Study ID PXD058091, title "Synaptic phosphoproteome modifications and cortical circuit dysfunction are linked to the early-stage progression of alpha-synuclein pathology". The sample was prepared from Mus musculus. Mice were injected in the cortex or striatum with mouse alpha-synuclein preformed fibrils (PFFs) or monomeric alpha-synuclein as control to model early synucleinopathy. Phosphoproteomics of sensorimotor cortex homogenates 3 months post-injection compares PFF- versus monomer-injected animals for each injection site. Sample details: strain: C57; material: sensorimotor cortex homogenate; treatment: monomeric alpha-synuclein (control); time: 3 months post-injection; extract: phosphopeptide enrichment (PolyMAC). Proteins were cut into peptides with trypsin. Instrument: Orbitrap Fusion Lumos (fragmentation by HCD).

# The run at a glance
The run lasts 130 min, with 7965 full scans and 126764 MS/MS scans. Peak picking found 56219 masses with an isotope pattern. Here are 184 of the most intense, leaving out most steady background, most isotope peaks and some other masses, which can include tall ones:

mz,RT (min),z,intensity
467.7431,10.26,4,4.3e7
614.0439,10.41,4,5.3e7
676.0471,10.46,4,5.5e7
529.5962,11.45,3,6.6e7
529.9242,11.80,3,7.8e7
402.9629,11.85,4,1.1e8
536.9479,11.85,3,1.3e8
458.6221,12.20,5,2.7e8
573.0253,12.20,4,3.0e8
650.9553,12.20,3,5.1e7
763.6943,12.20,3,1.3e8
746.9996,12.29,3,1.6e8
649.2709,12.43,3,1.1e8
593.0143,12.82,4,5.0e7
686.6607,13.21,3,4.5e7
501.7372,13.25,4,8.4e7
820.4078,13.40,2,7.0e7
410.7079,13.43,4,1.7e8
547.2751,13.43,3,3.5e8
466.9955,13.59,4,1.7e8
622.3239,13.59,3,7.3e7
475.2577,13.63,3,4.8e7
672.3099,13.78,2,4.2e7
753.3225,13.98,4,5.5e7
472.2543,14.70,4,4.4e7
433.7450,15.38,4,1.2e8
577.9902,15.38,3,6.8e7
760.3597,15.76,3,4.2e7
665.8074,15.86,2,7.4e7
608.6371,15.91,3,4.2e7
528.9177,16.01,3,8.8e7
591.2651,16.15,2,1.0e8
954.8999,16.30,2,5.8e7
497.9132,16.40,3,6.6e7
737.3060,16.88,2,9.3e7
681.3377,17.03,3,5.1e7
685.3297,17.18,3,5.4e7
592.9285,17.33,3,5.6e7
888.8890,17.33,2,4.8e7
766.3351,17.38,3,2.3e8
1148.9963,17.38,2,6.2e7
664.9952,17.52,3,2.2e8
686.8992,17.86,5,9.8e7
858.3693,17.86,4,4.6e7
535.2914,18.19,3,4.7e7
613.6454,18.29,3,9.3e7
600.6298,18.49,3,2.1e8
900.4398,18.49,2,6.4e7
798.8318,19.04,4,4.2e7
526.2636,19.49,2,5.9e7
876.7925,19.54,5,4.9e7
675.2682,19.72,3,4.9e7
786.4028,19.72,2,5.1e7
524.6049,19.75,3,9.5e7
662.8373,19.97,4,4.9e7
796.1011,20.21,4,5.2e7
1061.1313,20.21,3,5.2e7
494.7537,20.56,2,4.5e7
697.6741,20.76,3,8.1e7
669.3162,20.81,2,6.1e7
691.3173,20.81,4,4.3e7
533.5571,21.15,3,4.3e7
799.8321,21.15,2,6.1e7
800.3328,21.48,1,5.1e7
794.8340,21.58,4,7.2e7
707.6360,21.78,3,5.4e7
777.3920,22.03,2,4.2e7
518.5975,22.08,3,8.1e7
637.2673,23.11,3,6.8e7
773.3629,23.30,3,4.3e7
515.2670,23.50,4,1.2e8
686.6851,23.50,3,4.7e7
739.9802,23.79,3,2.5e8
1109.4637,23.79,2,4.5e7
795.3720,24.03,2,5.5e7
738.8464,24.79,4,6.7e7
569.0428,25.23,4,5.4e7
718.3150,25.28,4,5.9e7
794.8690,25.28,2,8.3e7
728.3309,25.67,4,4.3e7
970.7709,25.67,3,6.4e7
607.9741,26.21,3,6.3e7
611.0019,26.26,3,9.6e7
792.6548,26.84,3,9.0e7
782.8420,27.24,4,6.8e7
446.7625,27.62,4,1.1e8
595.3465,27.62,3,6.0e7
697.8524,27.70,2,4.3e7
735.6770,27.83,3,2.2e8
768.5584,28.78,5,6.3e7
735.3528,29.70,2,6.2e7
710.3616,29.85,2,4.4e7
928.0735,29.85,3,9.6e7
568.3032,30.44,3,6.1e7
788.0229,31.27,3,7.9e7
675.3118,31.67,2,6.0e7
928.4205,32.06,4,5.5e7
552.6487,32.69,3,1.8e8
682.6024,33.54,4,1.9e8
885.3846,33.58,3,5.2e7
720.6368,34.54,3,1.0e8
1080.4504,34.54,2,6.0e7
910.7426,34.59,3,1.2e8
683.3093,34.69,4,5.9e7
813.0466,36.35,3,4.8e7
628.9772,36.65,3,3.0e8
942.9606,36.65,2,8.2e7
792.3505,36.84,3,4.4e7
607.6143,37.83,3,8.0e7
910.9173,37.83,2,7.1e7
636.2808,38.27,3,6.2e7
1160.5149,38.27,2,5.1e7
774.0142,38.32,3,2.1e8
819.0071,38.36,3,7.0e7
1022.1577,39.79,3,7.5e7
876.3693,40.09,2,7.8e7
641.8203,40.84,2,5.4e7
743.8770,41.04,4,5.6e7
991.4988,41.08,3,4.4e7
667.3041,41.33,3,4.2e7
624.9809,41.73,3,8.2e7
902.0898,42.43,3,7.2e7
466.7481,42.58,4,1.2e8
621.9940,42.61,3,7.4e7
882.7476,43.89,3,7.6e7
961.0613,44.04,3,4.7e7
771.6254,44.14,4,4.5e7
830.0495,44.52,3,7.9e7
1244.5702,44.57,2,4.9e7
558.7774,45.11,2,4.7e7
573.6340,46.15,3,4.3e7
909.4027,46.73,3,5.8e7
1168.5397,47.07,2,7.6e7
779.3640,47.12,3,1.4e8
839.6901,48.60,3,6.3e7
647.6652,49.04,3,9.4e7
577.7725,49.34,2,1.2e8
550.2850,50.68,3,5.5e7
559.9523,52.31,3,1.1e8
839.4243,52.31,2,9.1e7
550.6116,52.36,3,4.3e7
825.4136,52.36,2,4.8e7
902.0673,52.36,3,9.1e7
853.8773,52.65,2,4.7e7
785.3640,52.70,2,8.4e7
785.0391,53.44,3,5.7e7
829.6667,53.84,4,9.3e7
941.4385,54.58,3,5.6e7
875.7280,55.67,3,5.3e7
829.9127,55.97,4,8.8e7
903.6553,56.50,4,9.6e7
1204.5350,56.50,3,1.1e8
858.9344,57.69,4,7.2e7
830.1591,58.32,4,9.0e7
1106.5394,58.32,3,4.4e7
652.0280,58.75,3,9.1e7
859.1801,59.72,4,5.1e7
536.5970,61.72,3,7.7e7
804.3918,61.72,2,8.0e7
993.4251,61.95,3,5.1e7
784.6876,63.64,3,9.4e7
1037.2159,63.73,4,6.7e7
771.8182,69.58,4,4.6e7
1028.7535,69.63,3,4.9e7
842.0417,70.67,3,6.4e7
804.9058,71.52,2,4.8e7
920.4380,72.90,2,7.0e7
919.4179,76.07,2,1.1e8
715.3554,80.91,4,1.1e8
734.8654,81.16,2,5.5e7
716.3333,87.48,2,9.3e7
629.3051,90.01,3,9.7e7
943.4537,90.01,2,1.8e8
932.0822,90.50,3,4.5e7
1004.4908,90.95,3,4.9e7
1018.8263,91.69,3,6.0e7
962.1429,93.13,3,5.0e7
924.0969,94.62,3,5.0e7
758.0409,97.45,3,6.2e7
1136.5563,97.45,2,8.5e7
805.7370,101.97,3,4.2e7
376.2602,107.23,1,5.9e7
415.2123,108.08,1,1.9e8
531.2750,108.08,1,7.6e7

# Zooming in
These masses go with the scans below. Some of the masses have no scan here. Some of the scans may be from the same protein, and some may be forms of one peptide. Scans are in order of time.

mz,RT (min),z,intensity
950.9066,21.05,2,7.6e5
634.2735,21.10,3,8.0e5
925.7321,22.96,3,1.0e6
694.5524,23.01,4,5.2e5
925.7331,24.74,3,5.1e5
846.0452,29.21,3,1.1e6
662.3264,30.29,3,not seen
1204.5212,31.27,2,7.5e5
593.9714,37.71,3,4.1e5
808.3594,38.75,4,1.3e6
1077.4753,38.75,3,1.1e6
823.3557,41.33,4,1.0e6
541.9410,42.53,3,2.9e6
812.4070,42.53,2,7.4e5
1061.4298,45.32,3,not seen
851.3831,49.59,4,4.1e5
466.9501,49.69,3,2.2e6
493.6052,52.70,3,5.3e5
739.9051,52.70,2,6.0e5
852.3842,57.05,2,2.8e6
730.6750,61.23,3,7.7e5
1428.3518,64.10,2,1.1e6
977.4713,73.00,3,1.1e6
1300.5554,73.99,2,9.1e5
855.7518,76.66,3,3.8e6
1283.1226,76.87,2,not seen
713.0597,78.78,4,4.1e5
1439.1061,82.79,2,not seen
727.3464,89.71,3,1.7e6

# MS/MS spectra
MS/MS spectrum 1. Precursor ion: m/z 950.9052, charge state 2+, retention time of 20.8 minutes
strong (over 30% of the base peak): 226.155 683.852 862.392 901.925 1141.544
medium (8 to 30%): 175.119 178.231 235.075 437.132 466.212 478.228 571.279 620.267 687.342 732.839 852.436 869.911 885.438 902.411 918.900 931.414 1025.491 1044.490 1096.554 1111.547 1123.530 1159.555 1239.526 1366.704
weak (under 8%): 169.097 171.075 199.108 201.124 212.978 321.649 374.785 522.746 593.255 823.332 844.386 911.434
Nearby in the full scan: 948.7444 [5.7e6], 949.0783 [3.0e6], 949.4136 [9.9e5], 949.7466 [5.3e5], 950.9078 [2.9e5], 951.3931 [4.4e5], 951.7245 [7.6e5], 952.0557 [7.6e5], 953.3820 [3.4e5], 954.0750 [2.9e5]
Interpretation: SM[+15.9949]SDPKPLS[+79.9663]PTADESSR (high)
From: Protein piccolo (Pclo, Q9QYX7)
What each peak is: 1141.54 = y11-H3PO4, 226.16 = internal-PK, 862.39 = y8, 683.85 = y13-H3PO4 2+, 901.93 = parent-H3PO4 2+, 732.84 = y13 2+, 571.28 = y11-H3PO4 2+, 478.23 = y4, 466.21 = y9-H3PO4 2+, 620.27 = y11 2+, 1239.53 = y11, 1366.70 = y13-H3PO4, 931.41 = y9-H3PO4, 175.12 = y1, 437.13 = b4, 918.90 = parent-CH4SO 2+, 1044.49 = y10-H3PO4, 235.08 = b2, 844.39 = y8-H2O, 593.26 = y5, 522.75 = y10-H3PO4 2+, 199.11 = internal-PT, 171.08 = b2-CH4SO

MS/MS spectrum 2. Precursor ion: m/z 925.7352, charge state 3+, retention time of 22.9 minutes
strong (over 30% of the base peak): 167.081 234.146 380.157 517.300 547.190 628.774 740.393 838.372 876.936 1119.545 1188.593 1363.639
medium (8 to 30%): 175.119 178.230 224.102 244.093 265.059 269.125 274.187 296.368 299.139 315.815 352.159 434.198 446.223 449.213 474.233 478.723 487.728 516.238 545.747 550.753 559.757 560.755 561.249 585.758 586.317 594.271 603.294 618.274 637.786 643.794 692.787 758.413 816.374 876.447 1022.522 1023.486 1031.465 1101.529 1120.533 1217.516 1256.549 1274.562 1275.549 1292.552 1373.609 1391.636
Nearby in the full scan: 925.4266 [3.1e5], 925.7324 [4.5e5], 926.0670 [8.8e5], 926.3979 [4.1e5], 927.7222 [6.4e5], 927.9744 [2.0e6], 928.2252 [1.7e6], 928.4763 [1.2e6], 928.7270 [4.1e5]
Interpretation: GAHAHSGPTSAGSSSVPS[+79.9663]PGQPGS[+79.9663]PSVSK (fairly high)
From: Protein piccolo (Pclo, Q9QYX7)
What each peak is: 838.37 = y8, 740.39 = y8-H3PO4, 517.30 = y5, 547.19 = internal-PS[+79.9663]PGQ, 1363.64 = a16, 234.15 = y2, 1391.64 = b16, 516.24 = b12 2+, 1274.56 = b15-H2O, 1373.61 = b16-H2O, 1022.52 = y11-H3PO4, 586.32 = y6-H3PO4, 618.27 = b7, 550.75 = b13-H2O 2+, 478.72 = b11-H2O 2+, 816.37 = b9, 1031.47 = b12, 1292.55 = b15, 560.76 = y11 2+, 487.73 = b11 2+, 561.25 = b6, 594.27 = b14-H2O 2+, 692.79 = y13 2+, 559.76 = b13 2+, 265.06 = internal-PS[+79.9663], 637.79 = b15-H2O 2+, 643.79 = y13-H3PO4 2+

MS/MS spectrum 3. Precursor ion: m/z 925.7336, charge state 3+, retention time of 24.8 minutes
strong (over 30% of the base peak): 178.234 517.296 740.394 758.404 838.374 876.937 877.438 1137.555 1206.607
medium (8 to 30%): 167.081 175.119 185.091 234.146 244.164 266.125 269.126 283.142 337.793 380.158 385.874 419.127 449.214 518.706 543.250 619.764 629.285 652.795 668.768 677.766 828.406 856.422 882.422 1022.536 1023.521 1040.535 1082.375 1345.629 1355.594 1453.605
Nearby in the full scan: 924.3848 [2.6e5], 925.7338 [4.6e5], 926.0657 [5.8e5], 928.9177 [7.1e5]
Interpretation: unassigned

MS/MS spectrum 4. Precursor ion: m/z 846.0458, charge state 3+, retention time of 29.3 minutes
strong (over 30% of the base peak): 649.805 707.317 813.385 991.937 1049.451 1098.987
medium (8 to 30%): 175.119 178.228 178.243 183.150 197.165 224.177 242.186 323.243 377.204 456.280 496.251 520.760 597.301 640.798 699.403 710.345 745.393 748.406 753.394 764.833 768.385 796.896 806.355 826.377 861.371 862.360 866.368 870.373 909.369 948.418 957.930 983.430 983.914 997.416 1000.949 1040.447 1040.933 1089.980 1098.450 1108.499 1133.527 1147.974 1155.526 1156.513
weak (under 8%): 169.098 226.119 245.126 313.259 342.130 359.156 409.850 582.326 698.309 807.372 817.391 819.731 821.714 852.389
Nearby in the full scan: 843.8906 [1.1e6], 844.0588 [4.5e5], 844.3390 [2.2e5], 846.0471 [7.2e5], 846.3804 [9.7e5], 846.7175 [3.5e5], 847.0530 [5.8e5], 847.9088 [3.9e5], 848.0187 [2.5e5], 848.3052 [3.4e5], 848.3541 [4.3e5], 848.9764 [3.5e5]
Interpretation: KIVDSGVQT[+79.9663]DDEETADRTYASR (high)
From: Protein piccolo (Pclo, Q9QYX7)
What each peak is: 1098.99 = y20-H3PO4 2+, 991.94 = y18-H3PO4 2+, 1049.45 = y19-H3PO4 2+, 707.32 = y12 2+, 813.39 = parent-H3PO4 3+, 649.81 = y11 2+, 948.42 = y17-H3PO4 2+, 764.83 = y13 2+, 1155.53 = y21-H3PO4 2+, 1040.93 = y18 2+, 175.12 = y1, 597.30 = y5, 806.36 = y14-H3PO4 2+, 753.39 = y6, 870.37 = y15-H3PO4 2+, 456.28 = b4, 377.20 = y6 2+, 699.40 = b7, 1147.97 = y20 2+, 496.25 = y4, 1098.45 = y19 2+, 520.76 = y9 2+, 997.42 = y17 2+, 323.24 = b3-H2O, 224.18 = b2-H2O, 242.19 = b2, 640.80 = y11-H2O 2+, 313.26 = a3, 698.31 = y12-H2O 2+, 359.16 = internal-VDSG, 245.13 = y2-NH3, 582.33 = b6-H2O

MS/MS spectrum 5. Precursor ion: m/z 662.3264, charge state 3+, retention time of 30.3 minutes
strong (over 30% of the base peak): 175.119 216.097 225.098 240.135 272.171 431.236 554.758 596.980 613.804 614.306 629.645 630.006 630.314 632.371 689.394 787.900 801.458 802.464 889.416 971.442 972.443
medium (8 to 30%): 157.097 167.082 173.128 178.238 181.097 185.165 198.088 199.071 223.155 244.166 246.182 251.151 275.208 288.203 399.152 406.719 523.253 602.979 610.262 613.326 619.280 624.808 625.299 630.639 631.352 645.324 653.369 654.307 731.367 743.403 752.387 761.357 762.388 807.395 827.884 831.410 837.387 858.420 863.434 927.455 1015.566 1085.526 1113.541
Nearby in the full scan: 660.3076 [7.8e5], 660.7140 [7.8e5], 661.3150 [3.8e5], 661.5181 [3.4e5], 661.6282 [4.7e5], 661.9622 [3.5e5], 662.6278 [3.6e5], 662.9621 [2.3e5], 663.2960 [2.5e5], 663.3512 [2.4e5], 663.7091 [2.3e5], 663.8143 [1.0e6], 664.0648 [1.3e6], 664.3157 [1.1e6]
Interpretation: S[+79.9663]PTSSVATPSSTISTPTKR (low)
From: Connector enhancer of kinase suppressor of ras 2 (Cnksr2, Q80YA9), if the peptide is right
What each peak is: 802.46 = y7, 175.12 = y1, 689.39 = y6, 167.08 = b2-H3PO4, 1085.53 = b12-H3PO4

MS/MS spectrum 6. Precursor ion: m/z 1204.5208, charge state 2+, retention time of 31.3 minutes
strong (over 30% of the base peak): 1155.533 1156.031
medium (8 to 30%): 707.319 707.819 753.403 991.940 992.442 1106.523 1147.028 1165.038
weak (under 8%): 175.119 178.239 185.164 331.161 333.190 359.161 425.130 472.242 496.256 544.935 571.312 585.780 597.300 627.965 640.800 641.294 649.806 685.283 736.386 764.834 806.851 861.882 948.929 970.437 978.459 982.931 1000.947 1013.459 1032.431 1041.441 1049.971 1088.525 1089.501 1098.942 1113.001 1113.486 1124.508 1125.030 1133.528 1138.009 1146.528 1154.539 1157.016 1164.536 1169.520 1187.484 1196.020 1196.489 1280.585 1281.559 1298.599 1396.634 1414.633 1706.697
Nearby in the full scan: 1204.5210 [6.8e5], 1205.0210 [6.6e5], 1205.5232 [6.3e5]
Relative to scan 4, the neutral mass is about 128.09 Da lighter. The peaks in common include scan 4's y1, y4, y5, y6, y11 2+, y12 2+ and y13 2+. Shifted by that mass: that scan's b7 to 571.31 (b6 here).
Interpretation: IVDSGVQT[+79.9663]DDEETADRTYASR (high)
From: Protein piccolo (Pclo, Q9QYX7)
What each peak is: 1156.03 = parent-H3PO4 2+ isotope, 1155.53 = parent-H3PO4 2+, 992.44 = y18-H3PO4 2+ isotope, 991.94 = y18-H3PO4 2+, 707.82 = y12 2+ isotope, 707.32 = y12 2+, 753.40 = y6, 649.81 = y11 2+, 175.12 = y1, 597.30 = y5, 764.83 = y13 2+, 1298.60 = y11, 472.24 = b5, 641.29 = y11-NH3 2+, 359.16 = internal-VDSG, 1280.59 = y11-H2O, 640.80 = y11-H2O 2+, 571.31 = b6, 1196.02 = parent-NH3 2+, 496.26 = y4, 185.16 = a2, 333.19 = y3

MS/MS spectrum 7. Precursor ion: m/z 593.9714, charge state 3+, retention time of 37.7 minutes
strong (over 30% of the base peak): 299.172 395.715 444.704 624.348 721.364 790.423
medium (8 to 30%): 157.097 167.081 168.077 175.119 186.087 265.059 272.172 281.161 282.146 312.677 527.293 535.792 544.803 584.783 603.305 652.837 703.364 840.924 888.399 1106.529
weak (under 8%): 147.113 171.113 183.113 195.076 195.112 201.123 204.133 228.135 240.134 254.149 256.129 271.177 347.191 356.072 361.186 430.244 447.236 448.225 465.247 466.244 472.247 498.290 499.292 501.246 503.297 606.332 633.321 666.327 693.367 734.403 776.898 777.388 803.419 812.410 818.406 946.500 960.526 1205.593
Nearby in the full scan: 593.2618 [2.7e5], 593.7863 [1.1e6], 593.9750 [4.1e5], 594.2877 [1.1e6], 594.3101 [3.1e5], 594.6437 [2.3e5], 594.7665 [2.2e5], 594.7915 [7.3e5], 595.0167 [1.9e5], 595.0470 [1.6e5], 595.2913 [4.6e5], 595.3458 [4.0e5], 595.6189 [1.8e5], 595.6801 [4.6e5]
Interpretation: VGAFTVVC[+57.0215]KDAEEAKR (fairly high)
From: Aspartate aminotransferase, mitochondrial (Got2, P05202)
What each peak is: 703.36 = y6, 840.92 = y15 2+, 603.31 = y10 2+, 175.12 = y1, 1106.53 = y9, 157.10 = b2, 652.84 = y11 2+, 818.41 = y7, 1205.59 = y10, 803.42 = y14-H2O 2+, 812.41 = y14 2+, 465.25 = y8-NH3 2+, 946.50 = y8, 776.90 = y13 2+, 228.14 = b3, 503.30 = y4

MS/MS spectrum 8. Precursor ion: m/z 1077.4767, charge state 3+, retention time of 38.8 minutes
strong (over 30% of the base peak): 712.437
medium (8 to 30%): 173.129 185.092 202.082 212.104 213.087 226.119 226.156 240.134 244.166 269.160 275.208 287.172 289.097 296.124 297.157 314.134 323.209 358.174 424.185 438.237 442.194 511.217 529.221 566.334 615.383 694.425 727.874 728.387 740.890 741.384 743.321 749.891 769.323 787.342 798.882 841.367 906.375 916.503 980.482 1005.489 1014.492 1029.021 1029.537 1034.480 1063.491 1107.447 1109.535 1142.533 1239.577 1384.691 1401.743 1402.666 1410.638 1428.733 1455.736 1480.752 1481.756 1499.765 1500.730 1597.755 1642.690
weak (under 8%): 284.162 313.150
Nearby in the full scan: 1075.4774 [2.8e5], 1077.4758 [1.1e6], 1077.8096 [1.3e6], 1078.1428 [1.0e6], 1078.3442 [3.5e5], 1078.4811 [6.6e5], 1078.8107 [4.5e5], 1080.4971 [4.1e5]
Interpretation: GGSLGC[+57.0215]QTETDPDTQSPPYMGATS[+79.9663]PPKDKK (fairly high); or GGSLGC[+57.0215]QTETDPDTQSPPYMGAT[+79.9663]SPPKDKK (very low)
The site of the modification is ambiguous.
From: Protein piccolo (Pclo, Q9QYX7)
What each peak is for the first candidate: 712.44 = y6, 694.43 = y6-H2O, 980.48 = y8, 275.21 = y2, 749.89 = y14-H3PO4 2+, 202.08 = b3, 297.16 = b4-H2O, 566.33 = internal-PPKDK, 314.13 = internal-TDP, 358.17 = internal-PPY, 438.24 = internal-PPKD, 743.32 = b8-H2O, 296.12 = internal-TDP-H2O, 442.19 = internal-PDTQ, 615.38 = y5, 798.88 = y14 2+, 1239.58 = y11, 323.21 = internal-PPK, 313.15 = internal-QSP

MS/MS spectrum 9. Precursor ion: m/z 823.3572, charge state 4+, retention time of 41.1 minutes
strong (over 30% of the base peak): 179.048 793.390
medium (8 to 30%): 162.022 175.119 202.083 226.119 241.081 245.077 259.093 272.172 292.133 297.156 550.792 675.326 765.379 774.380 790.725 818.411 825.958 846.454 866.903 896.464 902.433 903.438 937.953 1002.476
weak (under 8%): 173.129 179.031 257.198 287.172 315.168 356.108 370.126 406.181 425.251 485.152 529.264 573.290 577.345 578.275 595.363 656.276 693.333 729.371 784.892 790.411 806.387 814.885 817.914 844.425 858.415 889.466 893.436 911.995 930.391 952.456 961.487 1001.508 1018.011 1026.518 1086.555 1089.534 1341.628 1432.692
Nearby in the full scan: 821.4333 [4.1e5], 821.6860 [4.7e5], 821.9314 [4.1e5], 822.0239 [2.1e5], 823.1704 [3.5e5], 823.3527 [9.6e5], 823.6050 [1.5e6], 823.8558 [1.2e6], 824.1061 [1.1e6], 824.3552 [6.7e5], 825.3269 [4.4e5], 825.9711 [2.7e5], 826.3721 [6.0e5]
Interpretation: KKS[+79.9663]PATPQAKPDGAAGM[+15.9949]AAEEEEDEYSGGLC[+57.0215] (medium); or KKSPAT[+79.9663]PQAKPDGAAGM[+15.9949]AAEEEEDEYSGGLC[+57.0215] (very low)
The site of the modification is ambiguous.
From: Gamma-soluble NSF attachment protein (Napg, Q9CWZ7)
What each peak is for the first candidate: 179.05 = y1, 793.39 = b16 2+, 292.13 = y2, 241.08 = internal-EE-H2O, 245.08 = internal-ED, 866.90 = b17 2+, 675.33 = b6-H2O, 902.43 = b18 2+, 259.09 = internal-EE, 1002.48 = b20 2+, 818.41 = b17-H3PO4 2+ isotope, 226.12 = internal-PQ, 202.08 = internal-SGG, 937.95 = b19 2+, 297.16 = internal-PQA, 257.20 = b2, 693.33 = b6, 578.28 = b17 3+, 729.37 = b14 2+, 595.36 = b6-H3PO4, 784.89 = b16-NH3 2+, 656.28 = y6, 529.26 = b16 3+, 817.91 = b17-H3PO4 2+, 893.44 = b18-H2O 2+, 406.18 = y4, 1018.01 = b21-H3PO4 2+, 425.25 = internal-PQAK, 315.17 = internal-SGGL

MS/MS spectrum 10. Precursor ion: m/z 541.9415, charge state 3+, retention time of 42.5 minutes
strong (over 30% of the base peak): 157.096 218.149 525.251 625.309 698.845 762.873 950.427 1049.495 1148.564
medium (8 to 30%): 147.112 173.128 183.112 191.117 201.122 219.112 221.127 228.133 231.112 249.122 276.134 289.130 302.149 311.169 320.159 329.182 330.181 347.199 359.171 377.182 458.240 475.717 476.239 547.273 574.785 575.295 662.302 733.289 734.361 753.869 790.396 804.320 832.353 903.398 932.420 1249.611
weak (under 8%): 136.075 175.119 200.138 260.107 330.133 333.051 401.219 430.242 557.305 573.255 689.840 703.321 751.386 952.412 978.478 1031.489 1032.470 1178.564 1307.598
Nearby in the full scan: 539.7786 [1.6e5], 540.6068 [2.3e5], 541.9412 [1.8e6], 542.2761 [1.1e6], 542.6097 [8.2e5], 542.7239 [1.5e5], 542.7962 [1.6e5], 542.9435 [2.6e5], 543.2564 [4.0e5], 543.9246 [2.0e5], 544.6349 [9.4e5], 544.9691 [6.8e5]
Compared with scan 7, the neutral mass is about 156.09 Da lighter. Recurring here: that scan's b2 and b3. Moved by the same mass: scan 7's y6 to 547.27 (y5 here), y7 to 662.30 (y6 here), y8 to 790.40 (y7 here), y9 to 950.43 (y8 here), y10 to 1049.50 (y9 here).
Interpretation: VGAFTVVC[+57.0215]KDAEEAK (high)
From: Aspartate aminotransferase, mitochondrial (Got2, P05202)
What each peak is: 762.87 = y14 2+, 1049.50 = y9, 950.43 = y8, 157.10 = b2, 625.31 = y11 2+, 698.85 = y12 2+, 218.15 = y2, 525.25 = y9 2+, 662.30 = y6, 458.24 = b5-H2O, 734.36 = y13 2+, 790.40 = y7, 547.27 = y5, 147.11 = y1, 1249.61 = y11, 201.12 = y2-NH3, 377.18 = internal-GAFT, 228.13 = b3, 476.24 = y4, 276.13 = internal-GAF, 475.72 = y8 2+, 191.12 = internal-AF-CO, 753.87 = y14-H2O 2+, 231.11 = internal-FT-H2O, 249.12 = internal-FT, 932.42 = y8-H2O, 320.16 = internal-AFT, 219.11 = internal-AF, 329.18 = y3-H2O, 302.15 = internal-AFT-H2O, 221.13 = internal-FT-CO, 557.31 = b6-H2O, 1032.47 = y9-NH3, 1031.49 = y9-H2O, 200.14 = a3, 689.84 = y12-H2O 2+, 260.11 = internal-VC[+57.0215]

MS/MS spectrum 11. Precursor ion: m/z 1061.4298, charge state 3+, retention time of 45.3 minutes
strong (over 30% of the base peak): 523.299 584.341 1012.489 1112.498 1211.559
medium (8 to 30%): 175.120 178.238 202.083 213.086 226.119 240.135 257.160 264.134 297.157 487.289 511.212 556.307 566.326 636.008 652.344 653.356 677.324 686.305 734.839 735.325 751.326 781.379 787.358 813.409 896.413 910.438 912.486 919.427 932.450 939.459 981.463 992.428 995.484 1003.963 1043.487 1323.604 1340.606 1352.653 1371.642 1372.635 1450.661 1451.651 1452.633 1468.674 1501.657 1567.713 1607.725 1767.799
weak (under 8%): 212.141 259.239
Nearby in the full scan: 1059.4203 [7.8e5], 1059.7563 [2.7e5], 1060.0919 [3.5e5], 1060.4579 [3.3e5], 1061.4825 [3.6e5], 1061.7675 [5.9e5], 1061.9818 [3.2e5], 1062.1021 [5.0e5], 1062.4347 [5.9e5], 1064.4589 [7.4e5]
Interpretation: GGSLGC[+57.0215]QTETDPDTQS[+79.9663]PPYMGATS[+79.9663]PPKDK (very low); or GGSLGC[+57.0215]QTET[+79.9663]DPDTQSPPYMGATS[+79.9663]PPKDK (very low); or GGSLGC[+57.0215]QTETDPDTQS[+79.9663]PPY[+79.9663]MGATSPPKDK (very low)
The site of the modification is ambiguous.
From: Protein piccolo (Pclo, Q9QYX7), if the peptide is right
What each peak is for the first candidate: 584.34 = y5, 1468.67 = y13, 734.84 = y13 2+, 297.16 = b4-H2O, 487.29 = y4, 1450.66 = y13-H2O, 202.08 = b3, 566.33 = y5-H2O, 653.36 = y6-H3PO4, 686.31 = y12 2+

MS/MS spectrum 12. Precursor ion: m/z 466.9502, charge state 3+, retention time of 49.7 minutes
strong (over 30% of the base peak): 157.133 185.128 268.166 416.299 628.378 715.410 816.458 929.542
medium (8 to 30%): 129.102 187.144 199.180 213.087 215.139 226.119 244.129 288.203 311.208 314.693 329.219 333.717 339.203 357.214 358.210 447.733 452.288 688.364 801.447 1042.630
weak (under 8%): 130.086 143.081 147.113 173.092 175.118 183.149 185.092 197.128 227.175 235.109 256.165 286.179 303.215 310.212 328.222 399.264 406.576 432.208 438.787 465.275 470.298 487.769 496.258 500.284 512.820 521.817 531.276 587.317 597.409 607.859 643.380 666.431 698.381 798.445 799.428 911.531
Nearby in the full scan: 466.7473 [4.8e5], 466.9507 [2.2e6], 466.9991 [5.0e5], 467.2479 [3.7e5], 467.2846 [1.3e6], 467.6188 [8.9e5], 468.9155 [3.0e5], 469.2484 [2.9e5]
Interpretation: IAATILTSPDLRK (high)
From: Aspartate aminotransferase, mitochondrial (Got2, P05202)
What each peak is: 816.46 = y7, 929.54 = y8, 416.30 = y3, 628.38 = y5, 715.41 = y6, 157.13 = a2, 185.13 = b2, 268.17 = internal-ATI-H2O, 339.20 = b4-H2O, 187.14 = internal-TI-CO, 244.13 = internal-AAT, 314.69 = y5 2+, 213.09 = internal-PD, 215.14 = internal-TI, 226.12 = internal-AAT-H2O, 357.21 = b4, 129.10 = y1-H2O, 1042.63 = y9, 452.29 = b5-H2O, 358.21 = y6 2+, 199.18 = internal-IL-CO, 329.22 = a4, 911.53 = y8-H2O, 465.28 = y8 2+, 173.09 = internal-AT, 227.18 = internal-IL, 607.86 = y11 2+, 147.11 = y1, 643.38 = y12 2+, 197.13 = internal-TI-H2O, 399.26 = internal-ATIL, 286.18 = internal-ATI, 798.45 = y7-H2O, 143.08 = internal-AA, 521.82 = y9 2+, 185.09 = internal-SP, 470.30 = b5, 328.22 = internal-TIL, 130.09 = y1-NH3, 303.22 = y2, 256.17 = b3, 799.43 = y7-NH3, 698.38 = y6-NH3, 310.21 = internal-TIL-H2O

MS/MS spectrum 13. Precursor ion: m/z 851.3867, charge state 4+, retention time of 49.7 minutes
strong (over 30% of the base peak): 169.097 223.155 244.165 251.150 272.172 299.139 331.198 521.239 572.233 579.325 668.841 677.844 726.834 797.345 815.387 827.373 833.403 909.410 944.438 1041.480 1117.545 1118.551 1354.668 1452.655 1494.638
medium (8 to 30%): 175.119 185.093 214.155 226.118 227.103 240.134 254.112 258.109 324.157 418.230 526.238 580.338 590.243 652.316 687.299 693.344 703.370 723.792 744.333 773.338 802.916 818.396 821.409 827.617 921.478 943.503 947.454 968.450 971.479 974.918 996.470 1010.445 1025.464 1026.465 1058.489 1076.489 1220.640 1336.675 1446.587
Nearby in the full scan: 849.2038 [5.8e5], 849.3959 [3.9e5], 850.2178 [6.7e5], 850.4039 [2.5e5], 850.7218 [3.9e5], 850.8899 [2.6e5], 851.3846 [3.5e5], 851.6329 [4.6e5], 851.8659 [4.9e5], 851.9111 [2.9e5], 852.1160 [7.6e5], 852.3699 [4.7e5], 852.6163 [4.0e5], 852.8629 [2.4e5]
Interpretation: YYHSPTNTVHMYPPEMAPSSAPPST[+79.9663]PPTHK (low); or YYHSPTNTVHMYPPEMAPSSAPPS[+79.9663]TPPTHK (very low)
The site of the modification is ambiguous.
From: Ubiquitin carboxyl-terminal hydrolase 8 (Usp8, Q80U87), if the peptide is right
What each peak is for the first candidate: 579.33 = y5, 1041.48 = y9, 1494.64 = b12, 944.44 = y8, 521.24 = y9 2+, 299.14 = a2, 909.41 = b15 2+, 974.92 = b16 2+, 1010.45 = b17 2+, 943.50 = y9-H3PO4

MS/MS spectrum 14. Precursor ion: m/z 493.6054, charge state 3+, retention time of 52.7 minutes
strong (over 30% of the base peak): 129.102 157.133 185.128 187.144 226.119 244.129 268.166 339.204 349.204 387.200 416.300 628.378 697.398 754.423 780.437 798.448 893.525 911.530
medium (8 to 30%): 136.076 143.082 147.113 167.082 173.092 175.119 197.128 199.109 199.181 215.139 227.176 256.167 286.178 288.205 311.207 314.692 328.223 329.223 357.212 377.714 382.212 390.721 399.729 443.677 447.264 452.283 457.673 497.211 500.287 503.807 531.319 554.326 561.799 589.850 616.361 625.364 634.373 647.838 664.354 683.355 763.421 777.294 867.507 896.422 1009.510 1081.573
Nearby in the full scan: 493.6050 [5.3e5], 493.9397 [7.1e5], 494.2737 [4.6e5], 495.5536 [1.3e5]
Against scan 12, the neutral mass is about 79.97 Da heavier. Recurring here: that scan's b2, b3, b4, y1, y3, y5 and y5 2+. Shifted by that mass, divided by the ion's charge: scan 12's y7 to 896.42, y8 to 1009.51, y9 2+ to 561.80, y11 2+ to 647.84, y12 2+ to 683.36.
Interpretation: IAATILTS[+79.9663]PDLRK (high)
From: Aspartate aminotransferase, mitochondrial (Got2, P05202)
What each peak is: 157.13 = a2, 268.17 = internal-ATI-H2O, 185.13 = b2, 798.45 = y7-H3PO4, 416.30 = y3, 628.38 = y5, 349.20 = y6-H3PO4 2+, 187.14 = internal-TI-CO, 911.53 = y8-H3PO4, 129.10 = y1-H2O, 244.13 = internal-AAT, 339.20 = b4-H2O, 697.40 = y6-H3PO4, 226.12 = internal-AAT-H2O, 896.42 = y7, 215.14 = internal-TI, 1009.51 = y8, 147.11 = y1, 314.69 = y5 2+, 199.18 = internal-IL-CO, 357.21 = b4, 647.84 = y11 2+, 561.80 = y9 2+, 173.09 = internal-AT, 143.08 = internal-AA, 286.18 = internal-ATI, 227.18 = internal-IL, 531.32 = y4, 399.73 = y7-H3PO4 2+, 683.36 = y12 2+, 197.13 = internal-TI-H2O, 452.28 = b5-H2O, 328.22 = internal-TIL, 634.37 = y12-H3PO4 2+, 256.17 = b3

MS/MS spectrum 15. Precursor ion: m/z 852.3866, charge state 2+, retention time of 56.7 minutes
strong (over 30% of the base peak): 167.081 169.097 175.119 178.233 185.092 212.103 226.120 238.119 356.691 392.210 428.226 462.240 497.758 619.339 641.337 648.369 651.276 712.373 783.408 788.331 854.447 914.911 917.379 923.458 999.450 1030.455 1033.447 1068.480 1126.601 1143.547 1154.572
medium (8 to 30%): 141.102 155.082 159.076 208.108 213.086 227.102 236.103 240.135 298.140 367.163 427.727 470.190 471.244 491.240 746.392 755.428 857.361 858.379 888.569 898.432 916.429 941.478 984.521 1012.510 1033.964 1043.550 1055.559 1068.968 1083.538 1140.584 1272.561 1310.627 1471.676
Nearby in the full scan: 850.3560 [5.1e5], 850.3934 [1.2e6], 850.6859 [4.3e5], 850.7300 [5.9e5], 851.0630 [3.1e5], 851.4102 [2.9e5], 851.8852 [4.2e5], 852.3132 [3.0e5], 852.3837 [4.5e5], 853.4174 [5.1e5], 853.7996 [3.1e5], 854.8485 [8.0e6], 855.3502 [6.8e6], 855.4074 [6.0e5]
Interpretation: unidentified

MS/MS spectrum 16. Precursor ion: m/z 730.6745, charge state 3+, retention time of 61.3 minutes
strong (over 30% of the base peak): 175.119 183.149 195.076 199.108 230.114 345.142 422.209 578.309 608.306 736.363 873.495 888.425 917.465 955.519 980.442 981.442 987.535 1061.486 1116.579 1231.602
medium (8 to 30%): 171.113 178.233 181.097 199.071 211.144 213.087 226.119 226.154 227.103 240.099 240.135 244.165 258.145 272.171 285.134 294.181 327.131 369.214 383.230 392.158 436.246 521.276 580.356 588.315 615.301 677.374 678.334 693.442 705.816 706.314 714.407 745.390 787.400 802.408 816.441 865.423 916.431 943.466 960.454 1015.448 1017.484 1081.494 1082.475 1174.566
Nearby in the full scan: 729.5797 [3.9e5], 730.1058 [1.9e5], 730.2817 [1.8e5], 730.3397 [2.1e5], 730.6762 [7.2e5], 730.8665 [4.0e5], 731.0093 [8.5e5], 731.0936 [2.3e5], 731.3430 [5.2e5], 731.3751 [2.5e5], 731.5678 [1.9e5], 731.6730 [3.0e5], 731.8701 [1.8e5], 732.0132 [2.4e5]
Interpretation: LPTAVSLYS[+79.9663]PTDEQSVM[+15.9949]QK (fairly high)
From: Protein piccolo (Pclo, Q9QYX7)
What each peak is: 422.21 = y3, 183.15 = a2, 608.31 = y5, 345.14 = internal-EQS, 981.44 = y17-H2O 2+, 980.44 = y8, 736.36 = y6, 211.14 = b2, 1017.48 = y9-CH4SO, 1081.49 = y9, 258.15 = y2-NH3, 706.31 = y12-H3PO4 2+ isotope, 294.18 = b3-H2O, 369.21 = internal-PTAV, 865.42 = y7, 521.28 = y4, 705.82 = y12-H3PO4 2+, 383.23 = b4, 327.13 = internal-EQS-H2O

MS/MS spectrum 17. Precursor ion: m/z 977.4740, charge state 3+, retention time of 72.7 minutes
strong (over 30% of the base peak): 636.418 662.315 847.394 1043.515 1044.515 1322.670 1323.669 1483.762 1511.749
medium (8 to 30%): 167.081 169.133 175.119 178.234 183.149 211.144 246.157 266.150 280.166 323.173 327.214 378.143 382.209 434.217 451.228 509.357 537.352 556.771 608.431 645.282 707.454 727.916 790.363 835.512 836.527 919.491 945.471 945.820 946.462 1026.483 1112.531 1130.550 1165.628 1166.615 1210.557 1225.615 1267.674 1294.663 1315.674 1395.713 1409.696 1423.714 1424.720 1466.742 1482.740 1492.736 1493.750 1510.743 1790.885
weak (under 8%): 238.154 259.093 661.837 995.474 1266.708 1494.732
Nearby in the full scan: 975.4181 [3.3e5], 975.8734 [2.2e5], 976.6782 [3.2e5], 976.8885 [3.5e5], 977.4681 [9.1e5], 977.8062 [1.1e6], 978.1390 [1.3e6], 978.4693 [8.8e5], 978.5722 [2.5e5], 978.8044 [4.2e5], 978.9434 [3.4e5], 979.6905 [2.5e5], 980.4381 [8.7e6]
Interpretation: GRIPIVAQNSEEESPLS[+79.9663]PVGQPMGMAR (high)
From: Protein piccolo (Pclo, Q9QYX7)
What each peak is: 662.32 = y6, 847.39 = y8, 1044.52 = y10 isotope, 1043.52 = y10, 1323.67 = y13-H3PO4 isotope, 1322.67 = y13-H3PO4, 1511.75 = b14 isotope, 636.42 = b6, 1510.74 = b14, 556.77 = y11-H3PO4 2+, 1112.53 = y11-H3PO4, 1424.72 = b13 isotope, 183.15 = internal-IP-CO, 537.35 = b5, 1423.71 = b13, 175.12 = y1, 434.22 = y4, 835.51 = b8, 946.46 = y9, 707.45 = b7, 1225.62 = y12-H3PO4, 1493.75 = b14-H2O isotope, 1395.71 = a13, 1294.66 = b12, 327.21 = b3, 211.14 = internal-IP, 1165.63 = b11, 1492.74 = b14-H2O, 790.36 = y7, 1409.70 = y14-H3PO4, 1026.48 = y10-NH3, 645.28 = y6-NH3, 509.36 = a5, 378.14 = internal-PLS[+79.9663], 382.21 = internal-PVGQ, 246.16 = y2, 259.09 = internal-EE, 661.84 = y13-H3PO4 2+

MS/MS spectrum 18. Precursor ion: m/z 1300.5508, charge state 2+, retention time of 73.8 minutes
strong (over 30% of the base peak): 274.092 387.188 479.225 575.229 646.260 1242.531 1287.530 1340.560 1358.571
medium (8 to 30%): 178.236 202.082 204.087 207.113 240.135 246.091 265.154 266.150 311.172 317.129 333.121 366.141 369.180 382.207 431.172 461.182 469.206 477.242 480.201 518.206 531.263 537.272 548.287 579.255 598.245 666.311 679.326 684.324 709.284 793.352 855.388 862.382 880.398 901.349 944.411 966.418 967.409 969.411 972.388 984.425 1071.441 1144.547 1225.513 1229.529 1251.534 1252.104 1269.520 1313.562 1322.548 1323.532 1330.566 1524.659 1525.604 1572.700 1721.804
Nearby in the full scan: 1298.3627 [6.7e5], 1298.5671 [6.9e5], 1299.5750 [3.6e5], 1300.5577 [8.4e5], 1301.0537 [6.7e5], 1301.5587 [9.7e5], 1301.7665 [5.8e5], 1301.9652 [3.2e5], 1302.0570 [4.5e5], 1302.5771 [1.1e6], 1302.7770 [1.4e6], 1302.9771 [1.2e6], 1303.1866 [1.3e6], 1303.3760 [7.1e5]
Interpretation: EKEPAEGNESSEAPS[+79.9663]PVNAMNSFV (medium); or EKEPAEGNESSEAPSPVNAMNS[+79.9663]FV (very low)
The site of the modification is ambiguous.
From: Neuronal cell adhesion molecule (Nrcam, Q810U4)
What each peak is for the first candidate: 1358.57 = b13, 1340.56 = b13-H2O, 387.19 = b3, 1242.53 = y11, 1287.53 = b12, 646.26 = internal-PS[+79.9663]PVNA, 666.31 = b6-H2O, 1524.66 = b15-H3PO4, 1225.51 = y11-NH3, 1144.55 = y11-H3PO4, 901.35 = b17-NH3 2+, 598.25 = internal-PAEGNE, 469.21 = internal-PAEGN, 984.43 = b9, 265.15 = y2, 461.18 = internal-PS[+79.9663]PV, 966.42 = b9-H2O, 1269.52 = b12-H2O, 333.12 = internal-MNS, 317.13 = internal-NAM, 240.14 = b2-H2O, 967.41 = b9-NH3, 855.39 = b8, 382.21 = internal-PVNA, 684.32 = b6, 369.18 = b3-H2O, 431.17 = internal-NAMN, 1071.44 = b10, 311.17 = internal-PVN, 246.09 = internal-MN, 1313.56 = y12, 1251.53 = parent-H3PO4 2+, 537.27 = b5-H2O, 579.26 = y5-H2O, 202.08 = internal-NS

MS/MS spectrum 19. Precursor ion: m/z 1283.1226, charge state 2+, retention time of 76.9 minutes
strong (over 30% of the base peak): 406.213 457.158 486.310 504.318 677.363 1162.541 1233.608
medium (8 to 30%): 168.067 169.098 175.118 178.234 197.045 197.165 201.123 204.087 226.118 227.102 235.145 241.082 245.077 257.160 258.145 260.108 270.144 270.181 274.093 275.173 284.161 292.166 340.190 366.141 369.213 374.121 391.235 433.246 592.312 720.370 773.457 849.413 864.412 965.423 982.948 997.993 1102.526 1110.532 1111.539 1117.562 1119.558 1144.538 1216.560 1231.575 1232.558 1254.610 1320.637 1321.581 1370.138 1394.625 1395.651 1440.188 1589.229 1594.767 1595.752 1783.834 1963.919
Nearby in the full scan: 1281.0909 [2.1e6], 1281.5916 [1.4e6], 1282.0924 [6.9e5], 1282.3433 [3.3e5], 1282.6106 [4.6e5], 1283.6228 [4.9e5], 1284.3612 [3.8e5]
Interpretation: VYKLPTAVSLYS[+79.9663]PTDEQSVMQK via the M+1 peak (high)
From: Protein piccolo (Pclo, Q9QYX7)
What each peak is: 504.32 = b4, 406.21 = y3, 1162.54 = y10, 486.31 = b4-H2O, 1394.63 = y12-H3PO4, 369.21 = internal-PTAV, 849.41 = y7, 391.24 = b3, 235.15 = a2, 592.31 = y5, 270.14 = internal-PTA, 257.16 = y2-H2O, 773.46 = b7, 258.15 = y2-NH3, 275.17 = y2, 1144.54 = y10-H2O, 720.37 = y6

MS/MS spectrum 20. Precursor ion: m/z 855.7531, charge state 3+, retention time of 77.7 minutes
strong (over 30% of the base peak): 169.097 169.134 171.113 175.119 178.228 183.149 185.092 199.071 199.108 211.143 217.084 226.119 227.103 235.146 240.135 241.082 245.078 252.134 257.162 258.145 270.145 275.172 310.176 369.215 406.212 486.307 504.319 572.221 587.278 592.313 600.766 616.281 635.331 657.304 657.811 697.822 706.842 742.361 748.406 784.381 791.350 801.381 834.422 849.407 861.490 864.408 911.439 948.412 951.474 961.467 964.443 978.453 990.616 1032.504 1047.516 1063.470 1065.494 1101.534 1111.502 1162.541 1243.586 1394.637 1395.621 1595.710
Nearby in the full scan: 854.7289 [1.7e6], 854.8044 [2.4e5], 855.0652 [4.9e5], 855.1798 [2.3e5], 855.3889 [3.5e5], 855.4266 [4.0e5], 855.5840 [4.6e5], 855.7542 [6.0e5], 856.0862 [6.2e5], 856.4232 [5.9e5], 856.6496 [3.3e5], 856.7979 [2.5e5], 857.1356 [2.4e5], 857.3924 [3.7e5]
Interpretation: VYKLPTAVSLYS[+79.9663]PTDEQSVMQK via the M+1 peak (medium); or VYKLPTAVS[+79.9663]LYSPTDEQSVMQK via the M+1 peak (very low)
The site of the modification is ambiguous.
From: Protein piccolo (Pclo, Q9QYX7)
What each peak is for the first candidate: 504.32 = b4, 406.21 = y3, 1162.54 = y10, 270.15 = internal-PTA, 258.15 = y2-NH3, 235.15 = a2, 592.31 = y5, 964.44 = y8, 252.13 = internal-PTA-H2O, 697.82 = y12-H3PO4 2+, 1065.49 = y9, 978.45 = b17-NH3 2+, 849.41 = y7, 275.17 = y2, 1394.64 = y12-H3PO4, 369.22 = internal-PTAV, 257.16 = y2-H2O, 486.31 = b4-H2O, 616.28 = y11-H3PO4 2+

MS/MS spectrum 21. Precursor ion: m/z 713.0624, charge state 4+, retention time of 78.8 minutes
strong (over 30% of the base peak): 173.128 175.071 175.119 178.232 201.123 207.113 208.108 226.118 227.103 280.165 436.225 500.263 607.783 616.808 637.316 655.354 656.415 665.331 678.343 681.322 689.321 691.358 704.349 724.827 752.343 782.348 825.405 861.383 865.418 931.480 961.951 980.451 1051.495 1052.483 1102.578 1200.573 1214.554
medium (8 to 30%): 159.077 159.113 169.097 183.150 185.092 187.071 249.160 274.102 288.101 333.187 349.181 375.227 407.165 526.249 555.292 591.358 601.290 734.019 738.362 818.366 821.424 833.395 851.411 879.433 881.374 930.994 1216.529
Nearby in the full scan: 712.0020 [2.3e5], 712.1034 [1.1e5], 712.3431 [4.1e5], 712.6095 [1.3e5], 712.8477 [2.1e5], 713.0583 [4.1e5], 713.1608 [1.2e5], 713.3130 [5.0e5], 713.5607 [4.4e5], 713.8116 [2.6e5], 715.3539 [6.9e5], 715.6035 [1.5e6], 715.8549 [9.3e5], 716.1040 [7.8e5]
Interpretation: SSMASS[+79.9663]PISSISADSFYADIDHHTSR (low); or SSMASSPIS[+79.9663]SISADSFYADIDHHTSR (very low); or SSMASSPISS[+79.9663]ISADSFYADIDHHTSR (very low); or SSMAS[+79.9663]SPISSISADSFYADIDHHTSR (very low)
The site of the modification is ambiguous.
From: Protein piccolo (Pclo, Q9QYX7)
What each peak is for the first candidate: 861.38 = y15 2+, 637.32 = y5, 1214.55 = y10, 980.45 = y8, 1051.50 = y9, 607.78 = y10 2+, 752.34 = y6, 500.26 = y4, 1052.48 = y19-H2O 2+, 724.83 = y12 2+, 175.12 = y1, 782.35 = y13 2+, 865.42 = y7, 681.32 = y11 2+, 175.07 = b2, 288.10 = b3-H2O, 274.10 = internal-SAD, 526.25 = y9 2+

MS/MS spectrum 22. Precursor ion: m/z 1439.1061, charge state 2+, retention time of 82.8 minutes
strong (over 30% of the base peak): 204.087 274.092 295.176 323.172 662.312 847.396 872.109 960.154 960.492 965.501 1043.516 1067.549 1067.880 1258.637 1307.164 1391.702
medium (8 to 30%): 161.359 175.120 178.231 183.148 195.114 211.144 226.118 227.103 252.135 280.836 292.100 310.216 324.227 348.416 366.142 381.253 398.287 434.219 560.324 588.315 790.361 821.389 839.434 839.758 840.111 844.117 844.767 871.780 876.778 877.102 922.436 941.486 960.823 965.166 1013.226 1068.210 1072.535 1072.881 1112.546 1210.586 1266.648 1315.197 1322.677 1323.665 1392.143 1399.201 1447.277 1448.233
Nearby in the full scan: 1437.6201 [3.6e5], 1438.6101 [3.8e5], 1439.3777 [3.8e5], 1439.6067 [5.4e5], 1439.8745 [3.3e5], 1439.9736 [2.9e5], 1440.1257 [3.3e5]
Compared with scan 17, this peptide measures about 53.20 Da lighter. Recurring here: scan 17's y1, y4, y6, y7, y8 and y10.
Interpretation: IPIVAQNS[+79.9663]EEES[+79.9663]PLS[+79.9663]PVGQPMGMAR (medium)
From: Protein piccolo (Pclo, Q9QYX7), if the peptide is right
What each peak is: 662.31 = y6, 1043.52 = y10, 847.40 = y8, 434.22 = y4, 1112.55 = y11-H3PO4, 1322.68 = y13-H3PO4, 175.12 = y1, 211.14 = b2, 324.23 = b3, 790.36 = y7, 310.22 = internal-PIV, 381.25 = internal-PIVA, 183.15 = a2

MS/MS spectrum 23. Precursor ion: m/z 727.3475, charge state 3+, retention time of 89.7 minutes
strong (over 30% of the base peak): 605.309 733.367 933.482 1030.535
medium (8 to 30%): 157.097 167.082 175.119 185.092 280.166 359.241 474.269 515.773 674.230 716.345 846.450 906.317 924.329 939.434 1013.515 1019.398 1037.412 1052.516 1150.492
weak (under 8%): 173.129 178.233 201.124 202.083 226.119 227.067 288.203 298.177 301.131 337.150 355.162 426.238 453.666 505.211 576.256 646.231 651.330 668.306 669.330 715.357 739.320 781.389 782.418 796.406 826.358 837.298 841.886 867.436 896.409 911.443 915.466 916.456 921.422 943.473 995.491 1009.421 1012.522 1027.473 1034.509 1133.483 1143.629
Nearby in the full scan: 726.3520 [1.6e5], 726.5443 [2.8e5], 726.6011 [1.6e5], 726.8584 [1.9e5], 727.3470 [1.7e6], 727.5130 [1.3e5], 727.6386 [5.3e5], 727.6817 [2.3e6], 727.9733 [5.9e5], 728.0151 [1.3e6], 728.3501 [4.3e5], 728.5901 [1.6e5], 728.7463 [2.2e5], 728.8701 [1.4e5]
Interpretation: SNS[+79.9663]PAHYSLLPSLQMDALR (high)
From: Connector enhancer of kinase suppressor of ras 2 (Cnksr2, Q80YA9)
What each peak is: 1030.54 = y9, 933.48 = y8, 733.37 = y6, 605.31 = y5, 515.77 = y9 2+, 846.45 = y7, 1019.40 = b9-H2O, 1150.49 = b10, 359.24 = y3, 1052.52 = b10-H3PO4, 1037.41 = b9, 185.09 = internal-PS, 939.43 = b9-H3PO4, 474.27 = y4, 906.32 = b8-H2O, 175.12 = y1, 280.17 = internal-LPS-H2O, 1013.52 = y9-NH3, 167.08 = internal-PS-H2O, 157.10 = internal-PS-CO, 716.35 = y6-NH3, 674.23 = b6, 924.33 = b8, 1012.52 = y9-H2O, 739.32 = b7-H3PO4, 837.30 = b7, 826.36 = b8-H3PO4, 202.08 = b2, 201.12 = internal-SL, 288.20 = y2, 426.24 = internal-PSLQ, 1009.42 = a9, 916.46 = y8-NH3, 715.36 = y6-H2O, 298.18 = internal-LPS, 576.26 = b6-H3PO4, 173.13 = internal-SL-CO, 1143.63 = y10, 453.67 = b8-H2O 2+, 301.13 = internal-HY, 915.47 = y8-H2O

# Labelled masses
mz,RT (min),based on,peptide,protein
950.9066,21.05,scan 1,SM[+15.9949]SDPKPLS[+79.9663]PTADESSR,Pclo
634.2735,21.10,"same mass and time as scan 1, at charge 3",SM[+15.9949]SDPKPLS[+79.9663]PTADESSR,Pclo
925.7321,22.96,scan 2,GAHAHSGPTSAGSSSVPS[+79.9663]PGQPGS[+79.9663]PSVSK,Pclo
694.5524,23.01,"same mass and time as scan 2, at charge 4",GAHAHSGPTSAGSSSVPS[+79.9663]PGQPGS[+79.9663]PSVSK,Pclo
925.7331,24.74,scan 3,not assigned,-
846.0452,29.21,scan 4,KIVDSGVQT[+79.9663]DDEETADRTYASR,Pclo
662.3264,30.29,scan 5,S[+79.9663]PTSSVATPSSTISTPTKR (uncertain),"Cnksr2, if the peptide is right"
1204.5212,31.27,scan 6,IVDSGVQT[+79.9663]DDEETADRTYASR,Pclo
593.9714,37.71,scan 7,VGAFTVVC[+57.0215]KDAEEAKR,Got2
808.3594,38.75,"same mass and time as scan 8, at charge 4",GGSLGC[+57.0215]QTETDPDTQSPPYMGATS[+79.9663]PPKDKK (site uncertain),Pclo
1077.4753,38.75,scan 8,GGSLGC[+57.0215]QTETDPDTQSPPYMGATS[+79.9663]PPKDKK (site uncertain),Pclo
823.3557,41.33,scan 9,KKS[+79.9663]PATPQAKPDGAAGM[+15.9949]AAEEEEDEYSGGLC[+57.0215] (site uncertain),Napg
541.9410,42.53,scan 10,VGAFTVVC[+57.0215]KDAEEAK,Got2
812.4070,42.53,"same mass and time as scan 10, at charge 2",VGAFTVVC[+57.0215]KDAEEAK,Got2
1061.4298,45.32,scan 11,GGSLGC[+57.0215]QTETDPDTQS[+79.9663]PPYMGATS[+79.9663]PPKDK (only a guess),"Pclo, if the peptide is right"
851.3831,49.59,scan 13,YYHSPTNTVHMYPPEMAPSSAPPST[+79.9663]PPTHK (only a guess),"Usp8, if the peptide is right"
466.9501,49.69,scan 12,IAATILTSPDLRK,Got2
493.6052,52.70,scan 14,IAATILTS[+79.9663]PDLRK,Got2
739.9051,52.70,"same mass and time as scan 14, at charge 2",IAATILTS[+79.9663]PDLRK,Got2
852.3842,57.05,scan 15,not assigned,-
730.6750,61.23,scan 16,LPTAVSLYS[+79.9663]PTDEQSVM[+15.9949]QK,Pclo
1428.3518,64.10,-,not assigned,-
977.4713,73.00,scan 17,GRIPIVAQNSEEESPLS[+79.9663]PVGQPMGMAR,Pclo
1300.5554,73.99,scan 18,EKEPAEGNESSEAPS[+79.9663]PVNAMNSFV (site uncertain),Nrcam
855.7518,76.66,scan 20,VYKLPTAVSLYS[+79.9663]PTDEQSVMQK via the M+1 peak (site uncertain),Pclo
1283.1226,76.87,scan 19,VYKLPTAVSLYS[+79.9663]PTDEQSVMQK via the M+1 peak,Pclo
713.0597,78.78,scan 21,SSMASS[+79.9663]PISSISADSFYADIDHHTSR (site uncertain),Pclo
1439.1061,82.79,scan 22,IPIVAQNS[+79.9663]EEES[+79.9663]PLS[+79.9663]PVGQPMGMAR (uncertain),"Pclo, if the peptide is right"
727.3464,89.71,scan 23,SNS[+79.9663]PAHYSLLPSLQMDALR,Cnksr2

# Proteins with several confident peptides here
- Scans 1, 2, 4, 6, 8, 16, 17, 19, 20 and 21: 9 peptides of Protein piccolo (Pclo, Q9QYX7). These scans cover residues 1818-1839, 3368-3389, 3491-3520, 3608-3624, 3947-3972, 4277-4303 and 4575-4603 of its 5068 residues. Scans 11 and 22 may belong here too.
- Scans 7, 10, 12 and 14: 3 peptides of Aspartate aminotransferase, mitochondrial (Got2, P05202). These scans cover residues 288-303 and 326-338 of its 430 residues.